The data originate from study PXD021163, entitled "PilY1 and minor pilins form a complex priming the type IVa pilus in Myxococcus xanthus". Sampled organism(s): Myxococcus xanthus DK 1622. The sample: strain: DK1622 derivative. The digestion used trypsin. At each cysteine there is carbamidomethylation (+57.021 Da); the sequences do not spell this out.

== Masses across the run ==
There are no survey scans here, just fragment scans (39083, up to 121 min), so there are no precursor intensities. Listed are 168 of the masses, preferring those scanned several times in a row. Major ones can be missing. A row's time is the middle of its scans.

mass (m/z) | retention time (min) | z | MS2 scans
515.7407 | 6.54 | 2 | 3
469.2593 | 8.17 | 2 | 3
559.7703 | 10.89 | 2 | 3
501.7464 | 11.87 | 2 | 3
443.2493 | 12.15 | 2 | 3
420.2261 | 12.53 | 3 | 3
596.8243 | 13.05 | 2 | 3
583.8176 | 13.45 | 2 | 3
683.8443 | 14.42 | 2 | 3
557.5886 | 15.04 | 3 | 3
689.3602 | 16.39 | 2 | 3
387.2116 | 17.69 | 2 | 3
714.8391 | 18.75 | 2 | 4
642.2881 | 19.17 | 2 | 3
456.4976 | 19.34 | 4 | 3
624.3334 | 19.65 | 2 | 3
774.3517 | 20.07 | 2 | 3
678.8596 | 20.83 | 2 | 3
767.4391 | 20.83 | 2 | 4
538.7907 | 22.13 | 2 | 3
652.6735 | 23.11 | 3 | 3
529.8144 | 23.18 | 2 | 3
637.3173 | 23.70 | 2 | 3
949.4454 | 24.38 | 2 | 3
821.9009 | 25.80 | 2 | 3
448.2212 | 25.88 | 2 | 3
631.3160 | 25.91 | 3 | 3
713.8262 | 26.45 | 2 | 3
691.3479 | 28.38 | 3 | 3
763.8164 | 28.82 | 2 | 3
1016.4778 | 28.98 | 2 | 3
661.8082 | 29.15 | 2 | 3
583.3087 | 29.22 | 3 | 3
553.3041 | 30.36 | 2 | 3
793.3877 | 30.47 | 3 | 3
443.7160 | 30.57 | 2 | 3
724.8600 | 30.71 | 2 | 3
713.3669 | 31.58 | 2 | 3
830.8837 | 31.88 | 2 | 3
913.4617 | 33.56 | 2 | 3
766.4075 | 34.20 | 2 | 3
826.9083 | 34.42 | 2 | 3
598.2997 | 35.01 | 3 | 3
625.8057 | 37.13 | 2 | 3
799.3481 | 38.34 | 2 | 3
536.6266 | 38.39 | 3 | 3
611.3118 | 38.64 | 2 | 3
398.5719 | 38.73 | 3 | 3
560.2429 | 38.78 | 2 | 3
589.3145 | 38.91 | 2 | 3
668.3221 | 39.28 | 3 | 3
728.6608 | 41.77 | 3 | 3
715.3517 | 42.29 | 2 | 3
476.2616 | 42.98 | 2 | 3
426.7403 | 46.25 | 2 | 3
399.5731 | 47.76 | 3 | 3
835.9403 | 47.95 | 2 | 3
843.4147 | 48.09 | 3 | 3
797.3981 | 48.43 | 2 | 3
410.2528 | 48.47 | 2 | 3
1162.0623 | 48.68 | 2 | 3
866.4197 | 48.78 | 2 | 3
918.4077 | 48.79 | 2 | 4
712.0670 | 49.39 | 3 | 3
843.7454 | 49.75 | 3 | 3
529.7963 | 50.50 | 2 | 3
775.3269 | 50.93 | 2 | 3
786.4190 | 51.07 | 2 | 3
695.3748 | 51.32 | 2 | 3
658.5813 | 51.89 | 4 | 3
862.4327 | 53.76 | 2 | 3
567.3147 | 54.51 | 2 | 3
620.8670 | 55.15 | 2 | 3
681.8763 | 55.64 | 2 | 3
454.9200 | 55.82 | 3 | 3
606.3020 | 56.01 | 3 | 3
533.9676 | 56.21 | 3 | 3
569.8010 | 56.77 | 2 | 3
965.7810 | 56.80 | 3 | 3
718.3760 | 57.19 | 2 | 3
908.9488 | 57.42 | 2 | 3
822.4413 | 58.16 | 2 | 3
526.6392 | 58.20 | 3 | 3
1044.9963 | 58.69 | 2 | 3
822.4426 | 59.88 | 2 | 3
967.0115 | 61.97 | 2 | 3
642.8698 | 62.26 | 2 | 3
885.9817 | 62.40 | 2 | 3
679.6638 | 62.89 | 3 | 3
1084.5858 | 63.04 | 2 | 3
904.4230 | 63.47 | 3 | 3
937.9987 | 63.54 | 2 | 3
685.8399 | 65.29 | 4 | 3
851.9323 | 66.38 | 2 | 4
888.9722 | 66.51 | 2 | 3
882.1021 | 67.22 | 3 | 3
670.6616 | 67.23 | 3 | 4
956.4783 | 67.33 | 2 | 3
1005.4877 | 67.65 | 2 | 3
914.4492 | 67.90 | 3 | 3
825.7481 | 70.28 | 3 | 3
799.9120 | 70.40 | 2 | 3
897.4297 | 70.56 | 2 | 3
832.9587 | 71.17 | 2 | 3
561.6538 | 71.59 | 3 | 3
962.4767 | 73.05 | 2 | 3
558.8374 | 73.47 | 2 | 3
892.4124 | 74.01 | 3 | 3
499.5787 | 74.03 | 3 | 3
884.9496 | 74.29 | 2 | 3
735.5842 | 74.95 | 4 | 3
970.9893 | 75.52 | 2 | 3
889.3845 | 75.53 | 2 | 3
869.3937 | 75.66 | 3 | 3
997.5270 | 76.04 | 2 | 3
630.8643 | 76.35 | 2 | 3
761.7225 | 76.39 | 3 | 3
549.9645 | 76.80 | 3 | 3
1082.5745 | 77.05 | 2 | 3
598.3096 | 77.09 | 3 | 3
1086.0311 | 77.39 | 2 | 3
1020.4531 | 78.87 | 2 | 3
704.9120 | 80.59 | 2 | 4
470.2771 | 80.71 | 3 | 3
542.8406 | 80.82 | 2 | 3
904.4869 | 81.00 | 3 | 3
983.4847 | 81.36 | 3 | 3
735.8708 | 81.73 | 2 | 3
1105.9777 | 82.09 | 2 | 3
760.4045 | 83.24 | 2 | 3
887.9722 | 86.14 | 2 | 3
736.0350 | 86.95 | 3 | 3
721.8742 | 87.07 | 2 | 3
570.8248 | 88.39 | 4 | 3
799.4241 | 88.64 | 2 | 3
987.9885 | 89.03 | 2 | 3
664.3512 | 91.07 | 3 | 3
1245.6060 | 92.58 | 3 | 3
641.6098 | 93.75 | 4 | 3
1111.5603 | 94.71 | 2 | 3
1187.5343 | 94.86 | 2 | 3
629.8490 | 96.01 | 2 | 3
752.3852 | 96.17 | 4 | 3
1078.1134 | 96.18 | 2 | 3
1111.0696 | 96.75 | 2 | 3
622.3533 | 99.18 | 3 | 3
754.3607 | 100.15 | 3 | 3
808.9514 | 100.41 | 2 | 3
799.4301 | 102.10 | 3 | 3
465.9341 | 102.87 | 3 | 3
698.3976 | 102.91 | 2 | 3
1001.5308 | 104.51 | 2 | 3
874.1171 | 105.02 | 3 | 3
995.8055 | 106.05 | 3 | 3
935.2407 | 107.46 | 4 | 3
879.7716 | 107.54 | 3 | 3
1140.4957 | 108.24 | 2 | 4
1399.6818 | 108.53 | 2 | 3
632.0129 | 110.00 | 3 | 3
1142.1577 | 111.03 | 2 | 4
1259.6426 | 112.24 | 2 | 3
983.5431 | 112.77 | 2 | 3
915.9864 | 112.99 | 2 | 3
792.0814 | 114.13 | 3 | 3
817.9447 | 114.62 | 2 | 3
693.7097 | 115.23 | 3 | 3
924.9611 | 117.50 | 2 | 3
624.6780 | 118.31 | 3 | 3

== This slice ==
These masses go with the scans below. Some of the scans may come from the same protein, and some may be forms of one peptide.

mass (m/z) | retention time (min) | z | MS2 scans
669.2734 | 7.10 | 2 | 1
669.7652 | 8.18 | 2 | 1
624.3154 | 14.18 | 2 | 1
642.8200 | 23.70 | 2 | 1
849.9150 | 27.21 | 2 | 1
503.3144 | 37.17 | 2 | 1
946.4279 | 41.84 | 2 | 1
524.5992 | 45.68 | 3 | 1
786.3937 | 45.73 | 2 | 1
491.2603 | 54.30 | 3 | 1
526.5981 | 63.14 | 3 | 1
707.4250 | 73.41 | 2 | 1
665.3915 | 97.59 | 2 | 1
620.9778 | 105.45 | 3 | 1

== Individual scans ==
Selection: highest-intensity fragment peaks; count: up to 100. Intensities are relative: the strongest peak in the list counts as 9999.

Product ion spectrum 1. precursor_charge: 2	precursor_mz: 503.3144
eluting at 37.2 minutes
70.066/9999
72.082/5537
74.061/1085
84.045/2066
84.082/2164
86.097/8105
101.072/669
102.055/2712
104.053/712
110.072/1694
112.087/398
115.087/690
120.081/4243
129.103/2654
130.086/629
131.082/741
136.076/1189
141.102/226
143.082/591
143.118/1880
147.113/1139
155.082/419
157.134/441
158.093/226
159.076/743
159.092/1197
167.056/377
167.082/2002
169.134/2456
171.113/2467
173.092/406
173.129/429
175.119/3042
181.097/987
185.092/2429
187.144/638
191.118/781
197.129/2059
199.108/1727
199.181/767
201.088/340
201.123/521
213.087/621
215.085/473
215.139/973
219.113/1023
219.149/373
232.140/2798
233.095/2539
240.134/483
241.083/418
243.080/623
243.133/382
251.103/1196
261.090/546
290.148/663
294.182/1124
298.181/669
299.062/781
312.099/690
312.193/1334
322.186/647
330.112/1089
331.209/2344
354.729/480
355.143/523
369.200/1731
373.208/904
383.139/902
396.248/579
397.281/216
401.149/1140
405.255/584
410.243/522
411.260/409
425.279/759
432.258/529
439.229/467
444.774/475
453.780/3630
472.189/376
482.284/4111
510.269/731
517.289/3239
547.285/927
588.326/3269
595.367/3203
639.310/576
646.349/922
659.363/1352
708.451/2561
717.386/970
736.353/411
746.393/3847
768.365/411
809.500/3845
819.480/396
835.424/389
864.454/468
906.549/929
Top candidate: VPTLIIHGR 0.99
Protein: Esterase (MXAN_7013, Q1CWU7)
Fragment ions:
| m/z | ion |
|---|---|
| 70.066 | imm(P) |
| 86.097 | imm(L/I) |
| 72.082 | imm(V) |
| 482.284 | y4 |
| 809.500 | y7 |
| 453.780 | y8²⁺ |
| 595.367 | y5 |
| 175.119 | y1 |
| 232.140 | y2 |
| 708.451 | y6 |
| 171.113 | internal-PT-CO |
| 169.134 | a2 |
| 197.129 | b2 |
| 369.200 | y3 |
| 199.108 | internal-PT |
| 110.072 | imm(H) |
| 312.193 | internal-PTL |
| 294.182 | internal-PTL-H2O |
| 74.061 | imm(T) |
| 181.097 | internal-PT-H2O |
| 215.139 | internal-TL |
| 906.549 | y8 |
| 425.279 | internal-PTLI |
| 187.144 | internal-TL-CO |
| 405.255 | y7²⁺ |
| 396.248 | y7-H2O²⁺ |
| 354.729 | y6²⁺ |
| 444.774 | y8-H2O²⁺ |
| 411.260 | b4 |
| 112.087 | imm(R-NH3) |
| 158.093 | y1-NH3 |
Another precursor seems to contribute: EMSAAWVGR (2+, m/z 503.74): b2 261.090, y3 331.209, y4 517.289, y5 588.326, y6 659.363, y7 746.393

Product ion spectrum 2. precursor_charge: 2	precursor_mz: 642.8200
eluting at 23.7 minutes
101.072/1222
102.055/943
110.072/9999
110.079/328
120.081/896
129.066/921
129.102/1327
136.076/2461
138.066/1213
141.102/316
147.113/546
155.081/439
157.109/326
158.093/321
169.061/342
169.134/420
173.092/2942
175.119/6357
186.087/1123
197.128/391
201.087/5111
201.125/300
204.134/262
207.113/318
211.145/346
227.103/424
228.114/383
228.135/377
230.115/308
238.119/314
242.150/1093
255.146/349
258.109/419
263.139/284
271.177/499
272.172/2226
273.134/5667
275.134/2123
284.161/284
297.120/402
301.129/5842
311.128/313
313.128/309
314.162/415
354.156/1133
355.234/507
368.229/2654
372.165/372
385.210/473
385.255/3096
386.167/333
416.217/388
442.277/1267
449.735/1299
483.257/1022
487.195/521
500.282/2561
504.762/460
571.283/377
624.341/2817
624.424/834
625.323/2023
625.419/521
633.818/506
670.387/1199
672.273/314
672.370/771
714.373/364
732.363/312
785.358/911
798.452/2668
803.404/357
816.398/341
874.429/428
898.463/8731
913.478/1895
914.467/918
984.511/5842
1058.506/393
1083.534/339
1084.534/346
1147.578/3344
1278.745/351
Top candidate: HYADQGIPVER 0.99
Protein: Esterase (MXAN_7013, Q1CWU7)
Fragment ions:
| m/z | ion |
|---|---|
| 110.072 | imm(H) |
| 175.119 | y1 |
| 301.129 | b2 |
| 984.511 | y9 |
| 273.134 | a2 |
| 1147.578 | y10 |
| 798.452 | y7 |
| 500.282 | y4 |
| 136.076 | imm(Y) |
| 913.478 | y8 |
| 101.072 | imm(Q) |
| 670.387 | y6 |
| 354.156 | b3-H2O |
| 186.087 | internal-QG |
| 483.257 | y4-NH3 |
| 102.055 | imm(E) |
| 785.358 | b7 |
| 487.195 | b4 |
| 633.818 | precursor-H2O²⁺ |
| 169.134 | internal-PV-CO |
| 197.128 | internal-PV |
| 372.165 | b3 |
| 211.145 | internal-IP |
| 157.109 | y1-H2O |
| 158.093 | y1-NH3 |
| 672.273 | b6 |
Another precursor seems to contribute: AEGQPETEGIPR (2+, m/z 642.31): b2 201.087, b3 258.109, y2 272.172, y3 385.255, b4 386.167, y4 442.277, y6 672.370, y8 898.463

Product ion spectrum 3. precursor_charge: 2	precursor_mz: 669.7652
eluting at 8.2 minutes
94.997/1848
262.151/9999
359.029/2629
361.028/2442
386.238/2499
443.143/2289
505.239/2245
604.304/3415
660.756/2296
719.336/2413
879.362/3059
Top candidate: QDDTCDVQN[Deamidated]SR 0.99
Protein: Esterase (MXAN_7013, Q1CWU7)
Fragment ions:
| m/z | ion |
|---|---|
| 262.151 | y2 |
| 604.304 | y5 |
| 879.362 | y7 |
| 719.336 | y6 |
| 660.756 | precursor-H2O²⁺ |
| 443.143 | b4-NH3 |
| 505.239 | y4 |

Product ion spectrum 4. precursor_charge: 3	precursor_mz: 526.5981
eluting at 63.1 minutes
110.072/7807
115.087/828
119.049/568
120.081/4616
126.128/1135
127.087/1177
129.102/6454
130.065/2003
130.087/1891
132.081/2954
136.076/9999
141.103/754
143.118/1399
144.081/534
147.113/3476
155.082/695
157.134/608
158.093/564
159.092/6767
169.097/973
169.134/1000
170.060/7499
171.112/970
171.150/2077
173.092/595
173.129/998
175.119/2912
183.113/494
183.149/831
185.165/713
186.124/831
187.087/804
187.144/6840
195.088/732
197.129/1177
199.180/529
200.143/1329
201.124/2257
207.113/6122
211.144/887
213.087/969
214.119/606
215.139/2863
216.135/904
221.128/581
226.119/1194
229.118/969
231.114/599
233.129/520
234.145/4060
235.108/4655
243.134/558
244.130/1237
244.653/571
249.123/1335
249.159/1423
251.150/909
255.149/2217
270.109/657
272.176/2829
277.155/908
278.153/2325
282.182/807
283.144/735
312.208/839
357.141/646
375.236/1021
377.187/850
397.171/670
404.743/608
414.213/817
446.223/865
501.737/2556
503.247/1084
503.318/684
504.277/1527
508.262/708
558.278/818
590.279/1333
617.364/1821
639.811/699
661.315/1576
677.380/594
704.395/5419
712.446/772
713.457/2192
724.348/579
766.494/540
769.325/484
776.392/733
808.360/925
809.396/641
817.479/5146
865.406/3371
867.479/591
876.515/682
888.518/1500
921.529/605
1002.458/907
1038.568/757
Top candidate: WLYLHGFASGPDSK 0.99
Protein: Esterase (MXAN_7013, Q1CWU7)
Fragment ions:
| m/z | ion |
|---|---|
| 136.076 | imm(Y) |
| 110.072 | imm(H) |
| 159.092 | imm(W) |
| 129.102 | y1-H2O |
| 120.081 | imm(F) |
| 234.145 | y2 |
| 147.113 | y1 |
| 865.406 | y9 |
| 272.176 | a2 |
| 501.737 | y10²⁺ |
| 130.087 | y1-NH3 |
| 661.315 | y7 |
| 590.279 | y6 |
| 503.247 | y5 |
| 1002.458 | y10 |
| 216.135 | y2-H2O |
| 446.223 | y4 |
| 558.278 | y11²⁺ |
| 414.213 | internal-YLH |
| 639.811 | y12²⁺ |
| 270.109 | internal-GPD |
| 357.141 | internal-SGPD |

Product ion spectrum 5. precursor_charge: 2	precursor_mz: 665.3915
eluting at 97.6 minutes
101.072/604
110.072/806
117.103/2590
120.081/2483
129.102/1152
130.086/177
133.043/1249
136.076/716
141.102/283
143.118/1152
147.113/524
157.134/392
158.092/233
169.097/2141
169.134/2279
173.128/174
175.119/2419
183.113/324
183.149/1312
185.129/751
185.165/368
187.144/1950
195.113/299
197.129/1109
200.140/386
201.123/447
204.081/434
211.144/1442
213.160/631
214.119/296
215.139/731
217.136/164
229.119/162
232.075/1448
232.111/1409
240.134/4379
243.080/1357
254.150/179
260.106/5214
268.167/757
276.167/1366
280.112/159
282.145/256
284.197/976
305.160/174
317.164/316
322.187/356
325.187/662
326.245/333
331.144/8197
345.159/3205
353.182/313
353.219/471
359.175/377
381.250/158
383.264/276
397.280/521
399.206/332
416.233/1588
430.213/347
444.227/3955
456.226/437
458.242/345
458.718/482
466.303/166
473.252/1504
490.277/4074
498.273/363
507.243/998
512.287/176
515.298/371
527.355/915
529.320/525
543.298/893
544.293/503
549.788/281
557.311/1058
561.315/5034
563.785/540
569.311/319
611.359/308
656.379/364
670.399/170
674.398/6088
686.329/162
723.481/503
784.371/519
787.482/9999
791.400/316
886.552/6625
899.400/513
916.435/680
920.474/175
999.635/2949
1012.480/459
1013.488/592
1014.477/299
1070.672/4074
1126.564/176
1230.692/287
Top candidate: VCALVLLAPAFR 0.99
Protein: Esterase (MXAN_7013, Q1CWU7)
Fragment ions:
| m/z | ion |
|---|---|
| 787.482 | y7 |
| 331.144 | b3 |
| 886.552 | y8 |
| 674.398 | y6 |
| 260.106 | b2 |
| 561.315 | y5 |
| 240.134 | internal-APA |
| 490.277 | y4 |
| 1070.672 | y10 |
| 444.227 | b4 |
| 345.159 | internal-CAL |
| 999.635 | y9 |
| 120.081 | imm(F) |
| 175.119 | y1 |
| 169.097 | internal-AP |
| 416.233 | a4 |
| 473.252 | y4-NH3 |
| 232.075 | internal-CA |
| 232.111 | a2 |
| 133.043 | imm(C(cam)) |
| 284.197 | internal-ALV |
| 543.298 | b5 |
| 185.129 | internal-AL |
| 213.160 | internal-LV |
| 397.280 | internal-ALVL |
| 544.293 | y5-NH3 |
| 353.219 | internal-LAPA |
| 204.081 | internal-CA-CO |
| 157.134 | internal-AL-CO |
| 515.298 | a5 |
| 185.165 | internal-LV-CO |
| 656.379 | b6 |
| 322.187 | y2 |
| 326.245 | internal-LVL |
| 1230.692 | y11 |
| 141.102 | internal-AP-CO |
| 158.092 | y1-NH3 |
| 305.160 | y2-NH3 |

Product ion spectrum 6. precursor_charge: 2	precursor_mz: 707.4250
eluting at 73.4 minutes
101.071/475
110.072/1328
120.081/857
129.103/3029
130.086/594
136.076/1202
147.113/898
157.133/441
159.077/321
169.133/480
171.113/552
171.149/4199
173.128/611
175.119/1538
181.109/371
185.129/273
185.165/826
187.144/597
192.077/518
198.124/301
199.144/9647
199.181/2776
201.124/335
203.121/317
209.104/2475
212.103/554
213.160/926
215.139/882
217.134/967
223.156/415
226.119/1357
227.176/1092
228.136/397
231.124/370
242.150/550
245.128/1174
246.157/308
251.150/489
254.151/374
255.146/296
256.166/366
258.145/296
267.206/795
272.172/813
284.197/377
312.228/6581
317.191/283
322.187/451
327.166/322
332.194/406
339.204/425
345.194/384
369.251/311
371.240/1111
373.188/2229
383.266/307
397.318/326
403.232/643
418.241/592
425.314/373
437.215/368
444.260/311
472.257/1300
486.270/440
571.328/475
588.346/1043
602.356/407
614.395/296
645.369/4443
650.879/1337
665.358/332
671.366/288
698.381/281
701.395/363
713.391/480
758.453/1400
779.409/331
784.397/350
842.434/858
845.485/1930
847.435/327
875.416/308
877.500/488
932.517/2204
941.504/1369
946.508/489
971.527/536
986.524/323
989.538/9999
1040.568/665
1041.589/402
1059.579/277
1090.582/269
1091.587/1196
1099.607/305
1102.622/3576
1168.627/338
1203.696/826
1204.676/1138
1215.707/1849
Top candidate: VVLIGSSLGGLTAAR 0.99
Protein: Esterase (MXAN_7013, Q1CWU7)
Fragment ions:
| m/z | ion |
|---|---|
| 989.538 | y11 |
| 199.144 | b2 |
| 312.228 | b3 |
| 645.369 | y7 |
| 171.149 | a2 |
| 1102.622 | y12 |
| 199.181 | internal-LI-CO |
| 932.517 | y10 |
| 845.485 | y9 |
| 1215.707 | y13 |
| 175.119 | y1 |
| 758.453 | y8 |
| 227.176 | internal-LI |
| 588.346 | y6 |
| 213.160 | internal-VL |
| 215.139 | internal-LT |
| 185.165 | internal-VL-CO |
| 173.128 | internal-SL-CO |
| 187.144 | internal-LT-CO |
| 418.241 | y4 |
| 171.113 | internal-IG |
| 971.527 | y11-H2O |
| 486.270 | y11-H2O²⁺ |
| 228.136 | internal-LGG |
| 284.197 | internal-LIG |
| 425.314 | b4 |
| 201.124 | internal-SL |
| 397.318 | a4 |
| 246.157 | y2 |
| 383.266 | internal-VLIG |
| 258.145 | internal-IGS |
| 317.191 | y3 |

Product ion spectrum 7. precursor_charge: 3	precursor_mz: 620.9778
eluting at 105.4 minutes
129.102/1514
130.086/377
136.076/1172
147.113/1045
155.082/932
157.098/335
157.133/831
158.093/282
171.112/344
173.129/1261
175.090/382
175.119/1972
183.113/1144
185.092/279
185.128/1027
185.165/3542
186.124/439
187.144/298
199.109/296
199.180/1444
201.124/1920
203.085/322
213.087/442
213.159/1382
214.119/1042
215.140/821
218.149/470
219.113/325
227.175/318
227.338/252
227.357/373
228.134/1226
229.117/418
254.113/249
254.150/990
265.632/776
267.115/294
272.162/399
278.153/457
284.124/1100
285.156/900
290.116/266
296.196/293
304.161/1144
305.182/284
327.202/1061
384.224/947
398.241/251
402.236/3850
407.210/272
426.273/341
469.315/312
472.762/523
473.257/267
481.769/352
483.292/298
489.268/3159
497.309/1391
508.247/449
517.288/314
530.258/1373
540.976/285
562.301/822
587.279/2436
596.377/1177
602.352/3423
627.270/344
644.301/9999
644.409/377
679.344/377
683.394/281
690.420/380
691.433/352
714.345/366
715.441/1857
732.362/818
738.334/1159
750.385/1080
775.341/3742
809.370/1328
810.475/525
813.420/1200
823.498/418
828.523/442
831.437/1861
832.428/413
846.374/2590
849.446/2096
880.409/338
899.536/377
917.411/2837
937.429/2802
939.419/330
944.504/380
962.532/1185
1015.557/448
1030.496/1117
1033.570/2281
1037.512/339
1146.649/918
Top candidate: LSAMLDTVLAAMGGPEER 0.99
Protein: Esterase (MXAN_7013, Q1CWU7)
Fragment ions:
| m/z | ion |
|---|---|
| 644.301 | y6 |
| 775.341 | y7 |
| 917.411 | y9 |
| 846.374 | y8 |
| 587.279 | y5 |
| 175.119 | y1 |
| 201.124 | b2 |
| 831.437 | b8 |
| 530.258 | y4 |
| 173.129 | a2 |
| 813.420 | b8-H2O |
| 304.161 | y2 |
| 183.113 | b2-H2O |
| 1030.496 | y10 |
| 284.124 | internal-GPE |
| 254.150 | b3-H2O |
| 732.362 | b7 |
| 265.632 | y4²⁺ |
| 1015.557 | b10 |
| 272.162 | b3 |
| 944.504 | b9 |
| 714.345 | b7-H2O |
| 627.270 | y6-NH3 |
| 158.093 | y1-NH3 |
| 290.116 | internal-SAM |
Another precursor seems to contribute: LVGGVAVINVGAATETEMK (3+, m/z 620.34): y1 147.113, b2 213.159, y2 278.153, b4 327.202, b5 426.273, b6 497.309, y4 508.247, b7 596.377, y6 738.334, y7 809.370, y8 880.409, y9 937.429

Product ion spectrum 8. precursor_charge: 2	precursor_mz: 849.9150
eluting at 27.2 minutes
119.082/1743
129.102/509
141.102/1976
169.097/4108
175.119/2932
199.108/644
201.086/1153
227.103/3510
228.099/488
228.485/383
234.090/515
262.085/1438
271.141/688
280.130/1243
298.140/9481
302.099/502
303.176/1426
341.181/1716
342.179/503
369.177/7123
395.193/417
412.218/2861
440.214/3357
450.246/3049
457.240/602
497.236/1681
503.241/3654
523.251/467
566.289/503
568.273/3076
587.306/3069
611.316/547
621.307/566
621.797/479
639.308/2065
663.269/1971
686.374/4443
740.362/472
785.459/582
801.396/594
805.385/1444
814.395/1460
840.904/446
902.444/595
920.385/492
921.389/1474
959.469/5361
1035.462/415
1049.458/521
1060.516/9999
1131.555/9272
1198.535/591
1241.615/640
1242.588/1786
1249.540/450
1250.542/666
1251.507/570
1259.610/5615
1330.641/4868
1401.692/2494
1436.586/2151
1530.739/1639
Top candidate: APEAAQATGTDVHFQR 0.99
Protein: Lipoprotein (MXAN_1342, Q1DCM4)
Fragment ions:
| m/z | ion |
|---|---|
| 1060.516 | y9 |
| 298.140 | b3 |
| 1131.555 | y10 |
| 369.177 | b4 |
| 1259.610 | y11 |
| 959.469 | y8 |
| 1330.641 | y12 |
| 686.374 | y5 |
| 169.097 | b2 |
| 227.103 | internal-PE |
| 440.214 | b5 |
| 568.273 | b6 |
| 587.306 | y4 |
| 450.246 | y3 |
| 175.119 | y1 |
| 412.218 | a5 |
| 1401.692 | y13 |
| 639.308 | b7 |
| 141.102 | a2 |
| 1242.588 | y11-NH3 |
| 341.181 | a4 |
| 497.236 | internal-PEAAQ |
| 1530.739 | y14 |
| 814.395 | y15²⁺ |
| 805.385 | y15-H2O²⁺ |
| 303.176 | y2 |
| 280.130 | b3-H2O |
| 201.086 | internal-EA |
| 271.141 | internal-AAQ |
| 199.108 | internal-PE-CO |
| 1241.615 | y11-H2O |
| 902.444 | y7 |
| 801.396 | y6 |
| 621.307 | b7-H2O |
| 611.316 | a7 |
| 342.179 | internal-AAQA |
| 566.289 | y10²⁺ |
| 621.797 | y11-NH3²⁺ |
| 740.362 | b8 |
| 840.904 | precursor-H2O²⁺ |

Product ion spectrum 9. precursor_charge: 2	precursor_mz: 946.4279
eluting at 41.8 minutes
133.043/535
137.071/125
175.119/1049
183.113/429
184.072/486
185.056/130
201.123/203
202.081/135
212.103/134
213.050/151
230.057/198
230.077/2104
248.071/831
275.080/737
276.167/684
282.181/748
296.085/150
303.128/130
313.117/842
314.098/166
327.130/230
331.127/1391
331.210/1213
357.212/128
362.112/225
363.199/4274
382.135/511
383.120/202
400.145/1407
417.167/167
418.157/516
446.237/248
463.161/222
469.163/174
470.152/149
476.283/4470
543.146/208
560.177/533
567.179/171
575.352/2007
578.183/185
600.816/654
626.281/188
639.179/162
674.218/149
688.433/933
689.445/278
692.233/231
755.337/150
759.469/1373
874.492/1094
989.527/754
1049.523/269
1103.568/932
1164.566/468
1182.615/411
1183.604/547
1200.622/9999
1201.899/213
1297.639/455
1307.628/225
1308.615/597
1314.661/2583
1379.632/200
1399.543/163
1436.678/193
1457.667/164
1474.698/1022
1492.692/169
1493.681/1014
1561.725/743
Top candidate: NDTSCNPNDDALVISTR 0.99
Protein: Lipoprotein (MXAN_1342, Q1DCM4)
Fragment ions:
| m/z | ion |
|---|---|
| 1200.622 | y11 |
| 476.283 | y4 |
| 363.199 | y3 |
| 1314.661 | y12 |
| 230.077 | b2 |
| 575.352 | y5 |
| 400.145 | b4-H2O |
| 331.127 | b3 |
| 759.469 | y7 |
| 874.492 | y8 |
| 175.119 | y1 |
| 1474.698 | y13 |
| 688.433 | y6 |
| 1103.568 | y10 |
| 313.117 | b3-H2O |
| 248.071 | internal-SC |
| 989.527 | y9 |
| 1561.725 | y14 |
| 275.080 | internal-CN |
| 276.167 | y2 |
| 600.816 | y11²⁺ |
| 1183.604 | y11-NH3 |
| 133.043 | imm(C(cam)) |
| 560.177 | b5-H2O |
| 418.157 | b4 |
| 1297.639 | y12-NH3 |
| 183.113 | internal-IS-H2O |
| 1182.615 | y11-H2O |
| 692.233 | b6 |
| 327.130 | internal-PND |
| 362.112 | internal-SCN |
| 463.161 | internal-TSCN |
| 201.123 | internal-IS |
| 230.057 | internal-SC-H2O |
| 626.281 | internal-PNDDAL |
| 578.183 | b5 |
| 314.098 | b3-NH3 |
| 1457.667 | y13-NH3 |
| 1399.543 | b13-NH3 |
| 213.050 | b2-NH3 |
| 674.218 | b6-H2O |
| 202.081 | a2 |
| 212.103 | internal-NP |
| 303.128 | a3 |

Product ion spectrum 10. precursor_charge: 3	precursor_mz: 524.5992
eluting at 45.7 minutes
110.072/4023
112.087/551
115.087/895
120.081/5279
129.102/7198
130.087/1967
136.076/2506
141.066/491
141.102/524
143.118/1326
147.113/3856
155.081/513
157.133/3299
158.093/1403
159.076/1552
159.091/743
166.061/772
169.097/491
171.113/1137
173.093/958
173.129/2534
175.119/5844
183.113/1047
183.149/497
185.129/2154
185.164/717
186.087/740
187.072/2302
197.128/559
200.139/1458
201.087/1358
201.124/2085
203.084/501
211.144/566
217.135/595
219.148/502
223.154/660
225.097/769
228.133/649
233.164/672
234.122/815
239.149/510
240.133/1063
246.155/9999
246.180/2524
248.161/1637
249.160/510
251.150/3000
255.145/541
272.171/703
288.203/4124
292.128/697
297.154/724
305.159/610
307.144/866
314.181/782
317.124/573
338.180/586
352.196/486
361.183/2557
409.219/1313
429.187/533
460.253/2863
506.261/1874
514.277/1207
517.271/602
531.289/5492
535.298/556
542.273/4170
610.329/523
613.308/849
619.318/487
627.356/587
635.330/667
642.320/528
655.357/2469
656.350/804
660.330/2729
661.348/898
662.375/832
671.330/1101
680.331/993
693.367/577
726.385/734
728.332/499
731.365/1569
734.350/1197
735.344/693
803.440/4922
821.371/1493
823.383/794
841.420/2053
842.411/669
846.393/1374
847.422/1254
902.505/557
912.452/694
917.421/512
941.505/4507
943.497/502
Top candidate: IHSGFIADAEAVDAR 0.99
Protein: Esterase (MXAN_7013, Q1CWU7)
Fragment ions:
| m/z | ion |
|---|---|
| 246.155 | y2 |
| 175.119 | y1 |
| 531.289 | y5 |
| 120.081 | imm(F) |
| 542.273 | b5 |
| 110.072 | imm(H) |
| 251.150 | b2 |
| 460.253 | y4 |
| 660.330 | y6 |
| 361.183 | y3 |
| 655.357 | b6 |
| 841.420 | b8 |
| 731.365 | y7 |
| 158.093 | y1-NH3 |
| 846.393 | y8 |
| 514.277 | a5 |
| 726.385 | b7 |
| 292.128 | internal-SGF |
| 912.452 | b9 |
| 223.154 | a2 |
| 627.356 | a6 |
| 338.180 | b3 |
| 112.087 | imm(R-NH3) |
| 429.187 | internal-HSGF |
| 642.320 | y6-H2O |
| 917.421 | y9 |

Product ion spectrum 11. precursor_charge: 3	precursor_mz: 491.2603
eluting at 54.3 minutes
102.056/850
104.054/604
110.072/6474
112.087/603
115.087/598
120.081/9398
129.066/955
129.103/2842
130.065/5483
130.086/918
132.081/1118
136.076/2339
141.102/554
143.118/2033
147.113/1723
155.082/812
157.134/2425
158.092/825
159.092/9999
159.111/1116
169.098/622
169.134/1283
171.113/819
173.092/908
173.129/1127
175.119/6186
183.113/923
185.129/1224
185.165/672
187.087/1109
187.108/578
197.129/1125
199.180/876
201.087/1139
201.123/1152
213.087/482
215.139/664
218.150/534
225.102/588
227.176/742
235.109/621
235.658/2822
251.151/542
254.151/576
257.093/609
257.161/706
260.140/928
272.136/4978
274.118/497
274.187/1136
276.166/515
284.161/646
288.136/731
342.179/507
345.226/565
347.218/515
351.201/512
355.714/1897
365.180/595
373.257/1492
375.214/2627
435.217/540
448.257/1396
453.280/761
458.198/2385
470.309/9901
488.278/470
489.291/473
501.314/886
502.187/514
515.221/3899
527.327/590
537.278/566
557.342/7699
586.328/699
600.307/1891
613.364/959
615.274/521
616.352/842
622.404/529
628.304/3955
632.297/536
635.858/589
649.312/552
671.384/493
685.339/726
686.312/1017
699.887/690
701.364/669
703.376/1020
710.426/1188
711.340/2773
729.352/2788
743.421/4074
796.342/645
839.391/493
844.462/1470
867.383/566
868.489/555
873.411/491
Top candidate: RN[Deamidated]ADGLTWSPVVR 0.90
Protein: Lipoprotein (MXAN_1342, Q1DCM4)
Fragment ions:
| m/z | ion |
|---|---|
| 159.092 | imm(W) |
| 470.309 | y4 |
| 557.342 | y5 |
| 175.119 | y1 |
| 272.136 | b2 |
| 743.421 | y6 |
| 628.304 | b6 |
| 515.221 | b5 |
| 235.658 | y4²⁺ |
| 729.352 | b7 |
| 711.340 | b7-H2O |
| 458.198 | b4 |
| 143.118 | internal-GL-CO |
| 600.307 | a6 |
| 373.257 | y3 |
| 844.462 | y7 |
| 169.134 | internal-PV-CO |
| 274.187 | y2 |
| 197.129 | internal-PV |
| 260.140 | internal-TW-CO |
| 158.092 | y1-NH3 |
| 171.113 | internal-GL |
| 453.280 | y4-NH3 |
| 288.136 | internal-TW |
| 257.161 | y2-NH3 |
| 215.139 | internal-LT |
| 284.161 | internal-SPV |
| 112.087 | imm(R-NH3) |
| 365.180 | b7²⁺ |
| 274.118 | internal-WS |

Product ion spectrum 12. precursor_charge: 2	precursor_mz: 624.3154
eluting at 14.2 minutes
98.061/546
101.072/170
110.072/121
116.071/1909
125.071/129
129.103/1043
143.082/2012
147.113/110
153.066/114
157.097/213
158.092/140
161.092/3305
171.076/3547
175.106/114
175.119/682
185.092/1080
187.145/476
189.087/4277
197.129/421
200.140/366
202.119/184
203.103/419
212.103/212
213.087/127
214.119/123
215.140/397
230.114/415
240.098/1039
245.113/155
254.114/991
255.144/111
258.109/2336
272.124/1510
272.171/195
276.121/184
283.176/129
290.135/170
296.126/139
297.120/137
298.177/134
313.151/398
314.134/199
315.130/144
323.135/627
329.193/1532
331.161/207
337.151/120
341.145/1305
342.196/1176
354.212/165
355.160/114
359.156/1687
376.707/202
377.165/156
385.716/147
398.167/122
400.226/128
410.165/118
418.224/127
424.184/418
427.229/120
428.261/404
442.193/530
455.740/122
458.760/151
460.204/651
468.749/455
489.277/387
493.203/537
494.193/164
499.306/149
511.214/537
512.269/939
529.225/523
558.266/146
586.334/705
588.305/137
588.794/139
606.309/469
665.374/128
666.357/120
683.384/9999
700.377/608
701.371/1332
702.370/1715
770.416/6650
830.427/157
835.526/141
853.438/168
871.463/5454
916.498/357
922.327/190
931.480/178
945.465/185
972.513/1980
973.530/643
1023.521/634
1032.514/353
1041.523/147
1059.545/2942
Top candidate: STSTTSPSAVGPR 0.99
Protein: Esterase (MXAN_7013, Q1CWU7)
Fragment ions:
| m/z | ion |
|---|---|
| 683.384 | y7 |
| 770.416 | y8 |
| 871.463 | y9 |
| 189.087 | b2 |
| 171.076 | b2-H2O |
| 161.092 | a2 |
| 1059.545 | y11 |
| 258.109 | b3-H2O |
| 972.513 | y10 |
| 359.156 | b4-H2O |
| 329.193 | y3 |
| 272.124 | internal-SPS |
| 342.196 | y7²⁺ |
| 185.092 | internal-SP |
| 129.103 | internal-VG-CO |
| 254.114 | internal-SPS-H2O |
| 586.334 | y6 |
| 175.119 | y1 |
| 460.204 | b5-H2O |
| 203.103 | internal-TT |
| 428.261 | y4 |
| 157.097 | internal-VG |
| 376.707 | y8-H2O²⁺ |
| 272.171 | y2 |
| 276.121 | b3 |
| 290.135 | internal-TST |
| 377.165 | b4 |
| 385.716 | y8²⁺ |
| 158.092 | y1-NH3 |
| 665.374 | y7-H2O |
| 666.357 | y7-NH3 |
| 427.229 | y9-H2O²⁺ |
| 175.106 | internal-TT-CO |
| 255.144 | y2-NH3 |

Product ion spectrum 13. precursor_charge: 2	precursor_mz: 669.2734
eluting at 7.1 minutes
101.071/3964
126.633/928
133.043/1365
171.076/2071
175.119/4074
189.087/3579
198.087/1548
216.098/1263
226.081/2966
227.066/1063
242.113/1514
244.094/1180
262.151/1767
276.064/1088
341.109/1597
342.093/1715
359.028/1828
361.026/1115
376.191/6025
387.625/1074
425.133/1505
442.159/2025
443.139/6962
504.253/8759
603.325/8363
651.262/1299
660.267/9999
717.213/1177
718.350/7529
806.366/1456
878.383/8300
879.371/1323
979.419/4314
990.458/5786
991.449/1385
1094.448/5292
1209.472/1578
Relative to scan 3, the neutral mass is about 0.98 Da lighter. The peaks in common include scan 3's y2. Shifted by that mass: that scan's y4 to 504.253, y5 to 603.325, y6 to 718.350, y7 to 878.383.
Top candidate: QDDTCDVQNSR 0.99
Protein: Esterase (MXAN_7013, Q1CWU7)
Fragment ions:
| m/z | ion |
|---|---|
| 660.267 | precursor-H2O²⁺ |
| 504.253 | y4 |
| 603.325 | y5 |
| 878.383 | y7 |
| 718.350 | y6 |
| 443.139 | b4-NH3 |
| 376.191 | y3 |
| 1094.448 | y9 |
| 979.419 | y8 |
| 175.119 | y1 |
| 101.071 | a1 |
| 226.081 | b2-H2O |
| 442.159 | b4-H2O |
| 262.151 | y2 |
| 342.093 | b3-NH3 |
| 341.109 | b3-H2O |
| 1209.472 | y10 |
| 133.043 | imm(C(cam)) |
| 216.098 | a2 |
| 244.094 | b2 |
| 717.213 | b6-H2O |
| 276.064 | internal-CD |
| 227.066 | b2-NH3 |

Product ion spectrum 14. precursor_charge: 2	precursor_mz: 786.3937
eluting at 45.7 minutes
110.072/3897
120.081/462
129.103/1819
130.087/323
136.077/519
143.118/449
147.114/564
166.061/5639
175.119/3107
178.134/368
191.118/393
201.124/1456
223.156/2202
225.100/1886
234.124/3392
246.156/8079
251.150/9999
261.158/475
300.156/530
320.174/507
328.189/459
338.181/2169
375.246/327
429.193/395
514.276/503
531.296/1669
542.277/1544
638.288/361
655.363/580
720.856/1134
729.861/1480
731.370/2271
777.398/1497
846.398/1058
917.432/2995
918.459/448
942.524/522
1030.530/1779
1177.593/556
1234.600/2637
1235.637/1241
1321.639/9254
Same neutral mass as scan 10, at another charge and at about the same time. Recurring here: scan 10's b5, b6, y1, y2, y5, y7, y8 and y9.
Top candidate: IHSGFIADAEAVDAR 0.99
Protein: Esterase (MXAN_7013, Q1CWU7)
Fragment ions:
| m/z | ion |
|---|---|
| 251.150 | b2 |
| 1321.639 | y13 |
| 246.156 | y2 |
| 110.072 | imm(H) |
| 175.119 | y1 |
| 917.432 | y9 |
| 1234.600 | y12 |
| 731.370 | y7 |
| 223.156 | a2 |
| 338.181 | b3 |
| 225.100 | internal-HS |
| 1030.530 | y10 |
| 531.296 | y5 |
| 542.277 | b5 |
| 777.398 | precursor-H2O²⁺ |
| 729.861 | y14²⁺ |
| 720.856 | y14-H2O²⁺ |
| 846.398 | y8 |
| 655.363 | b6 |
| 1177.593 | y11 |
| 300.156 | internal-IAD |
| 320.174 | b3-H2O |
| 514.276 | a5 |
| 120.081 | imm(F) |

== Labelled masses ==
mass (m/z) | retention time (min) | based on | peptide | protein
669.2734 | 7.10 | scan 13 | QDDTCDVQNSR | Esterase (Q1CWU7)
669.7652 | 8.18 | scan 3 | QDDTCDVQN[Deamidated]SR | Esterase (Q1CWU7)
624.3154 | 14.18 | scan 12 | STSTTSPSAVGPR | Esterase (Q1CWU7)
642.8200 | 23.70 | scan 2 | HYADQGIPVER | Esterase (Q1CWU7)
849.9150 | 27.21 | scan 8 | APEAAQATGTDVHFQR | Lipoprotein (Q1DCM4)
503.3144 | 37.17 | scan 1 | VPTLIIHGR | Esterase (Q1CWU7)
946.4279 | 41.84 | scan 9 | NDTSCNPNDDALVISTR | Lipoprotein (Q1DCM4)
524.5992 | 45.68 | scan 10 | IHSGFIADAEAVDAR | Esterase (Q1CWU7)
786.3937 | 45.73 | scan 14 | IHSGFIADAEAVDAR | Esterase (Q1CWU7)
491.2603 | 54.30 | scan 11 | RN[Deamidated]ADGLTWSPVVR | Lipoprotein (Q1DCM4)
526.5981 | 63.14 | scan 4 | WLYLHGFASGPDSK | Esterase (Q1CWU7)
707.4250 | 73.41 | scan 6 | VVLIGSSLGGLTAAR | Esterase (Q1CWU7)
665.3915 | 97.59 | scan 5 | VCALVLLAPAFR | Esterase (Q1CWU7)
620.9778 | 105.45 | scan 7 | LSAMLDTVLAAMGGPEER | Esterase (Q1CWU7)

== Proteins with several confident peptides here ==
- Scans 1, 2, 3, 4, 5, 6, 7, 10, 12, 13 and 14: 9 peptides of Esterase (MXAN_7013, Q1CWU7). These scans cover residues 2-28, 36-46, 59-91, 99-110, 146-160 and 169-188 of its 238 residues.
- Scans 8, 9 and 11: 3 peptides of Lipoprotein (MXAN_1342, Q1DCM4). These scans cover residues 261-289 and 382-398 of its 448 residues.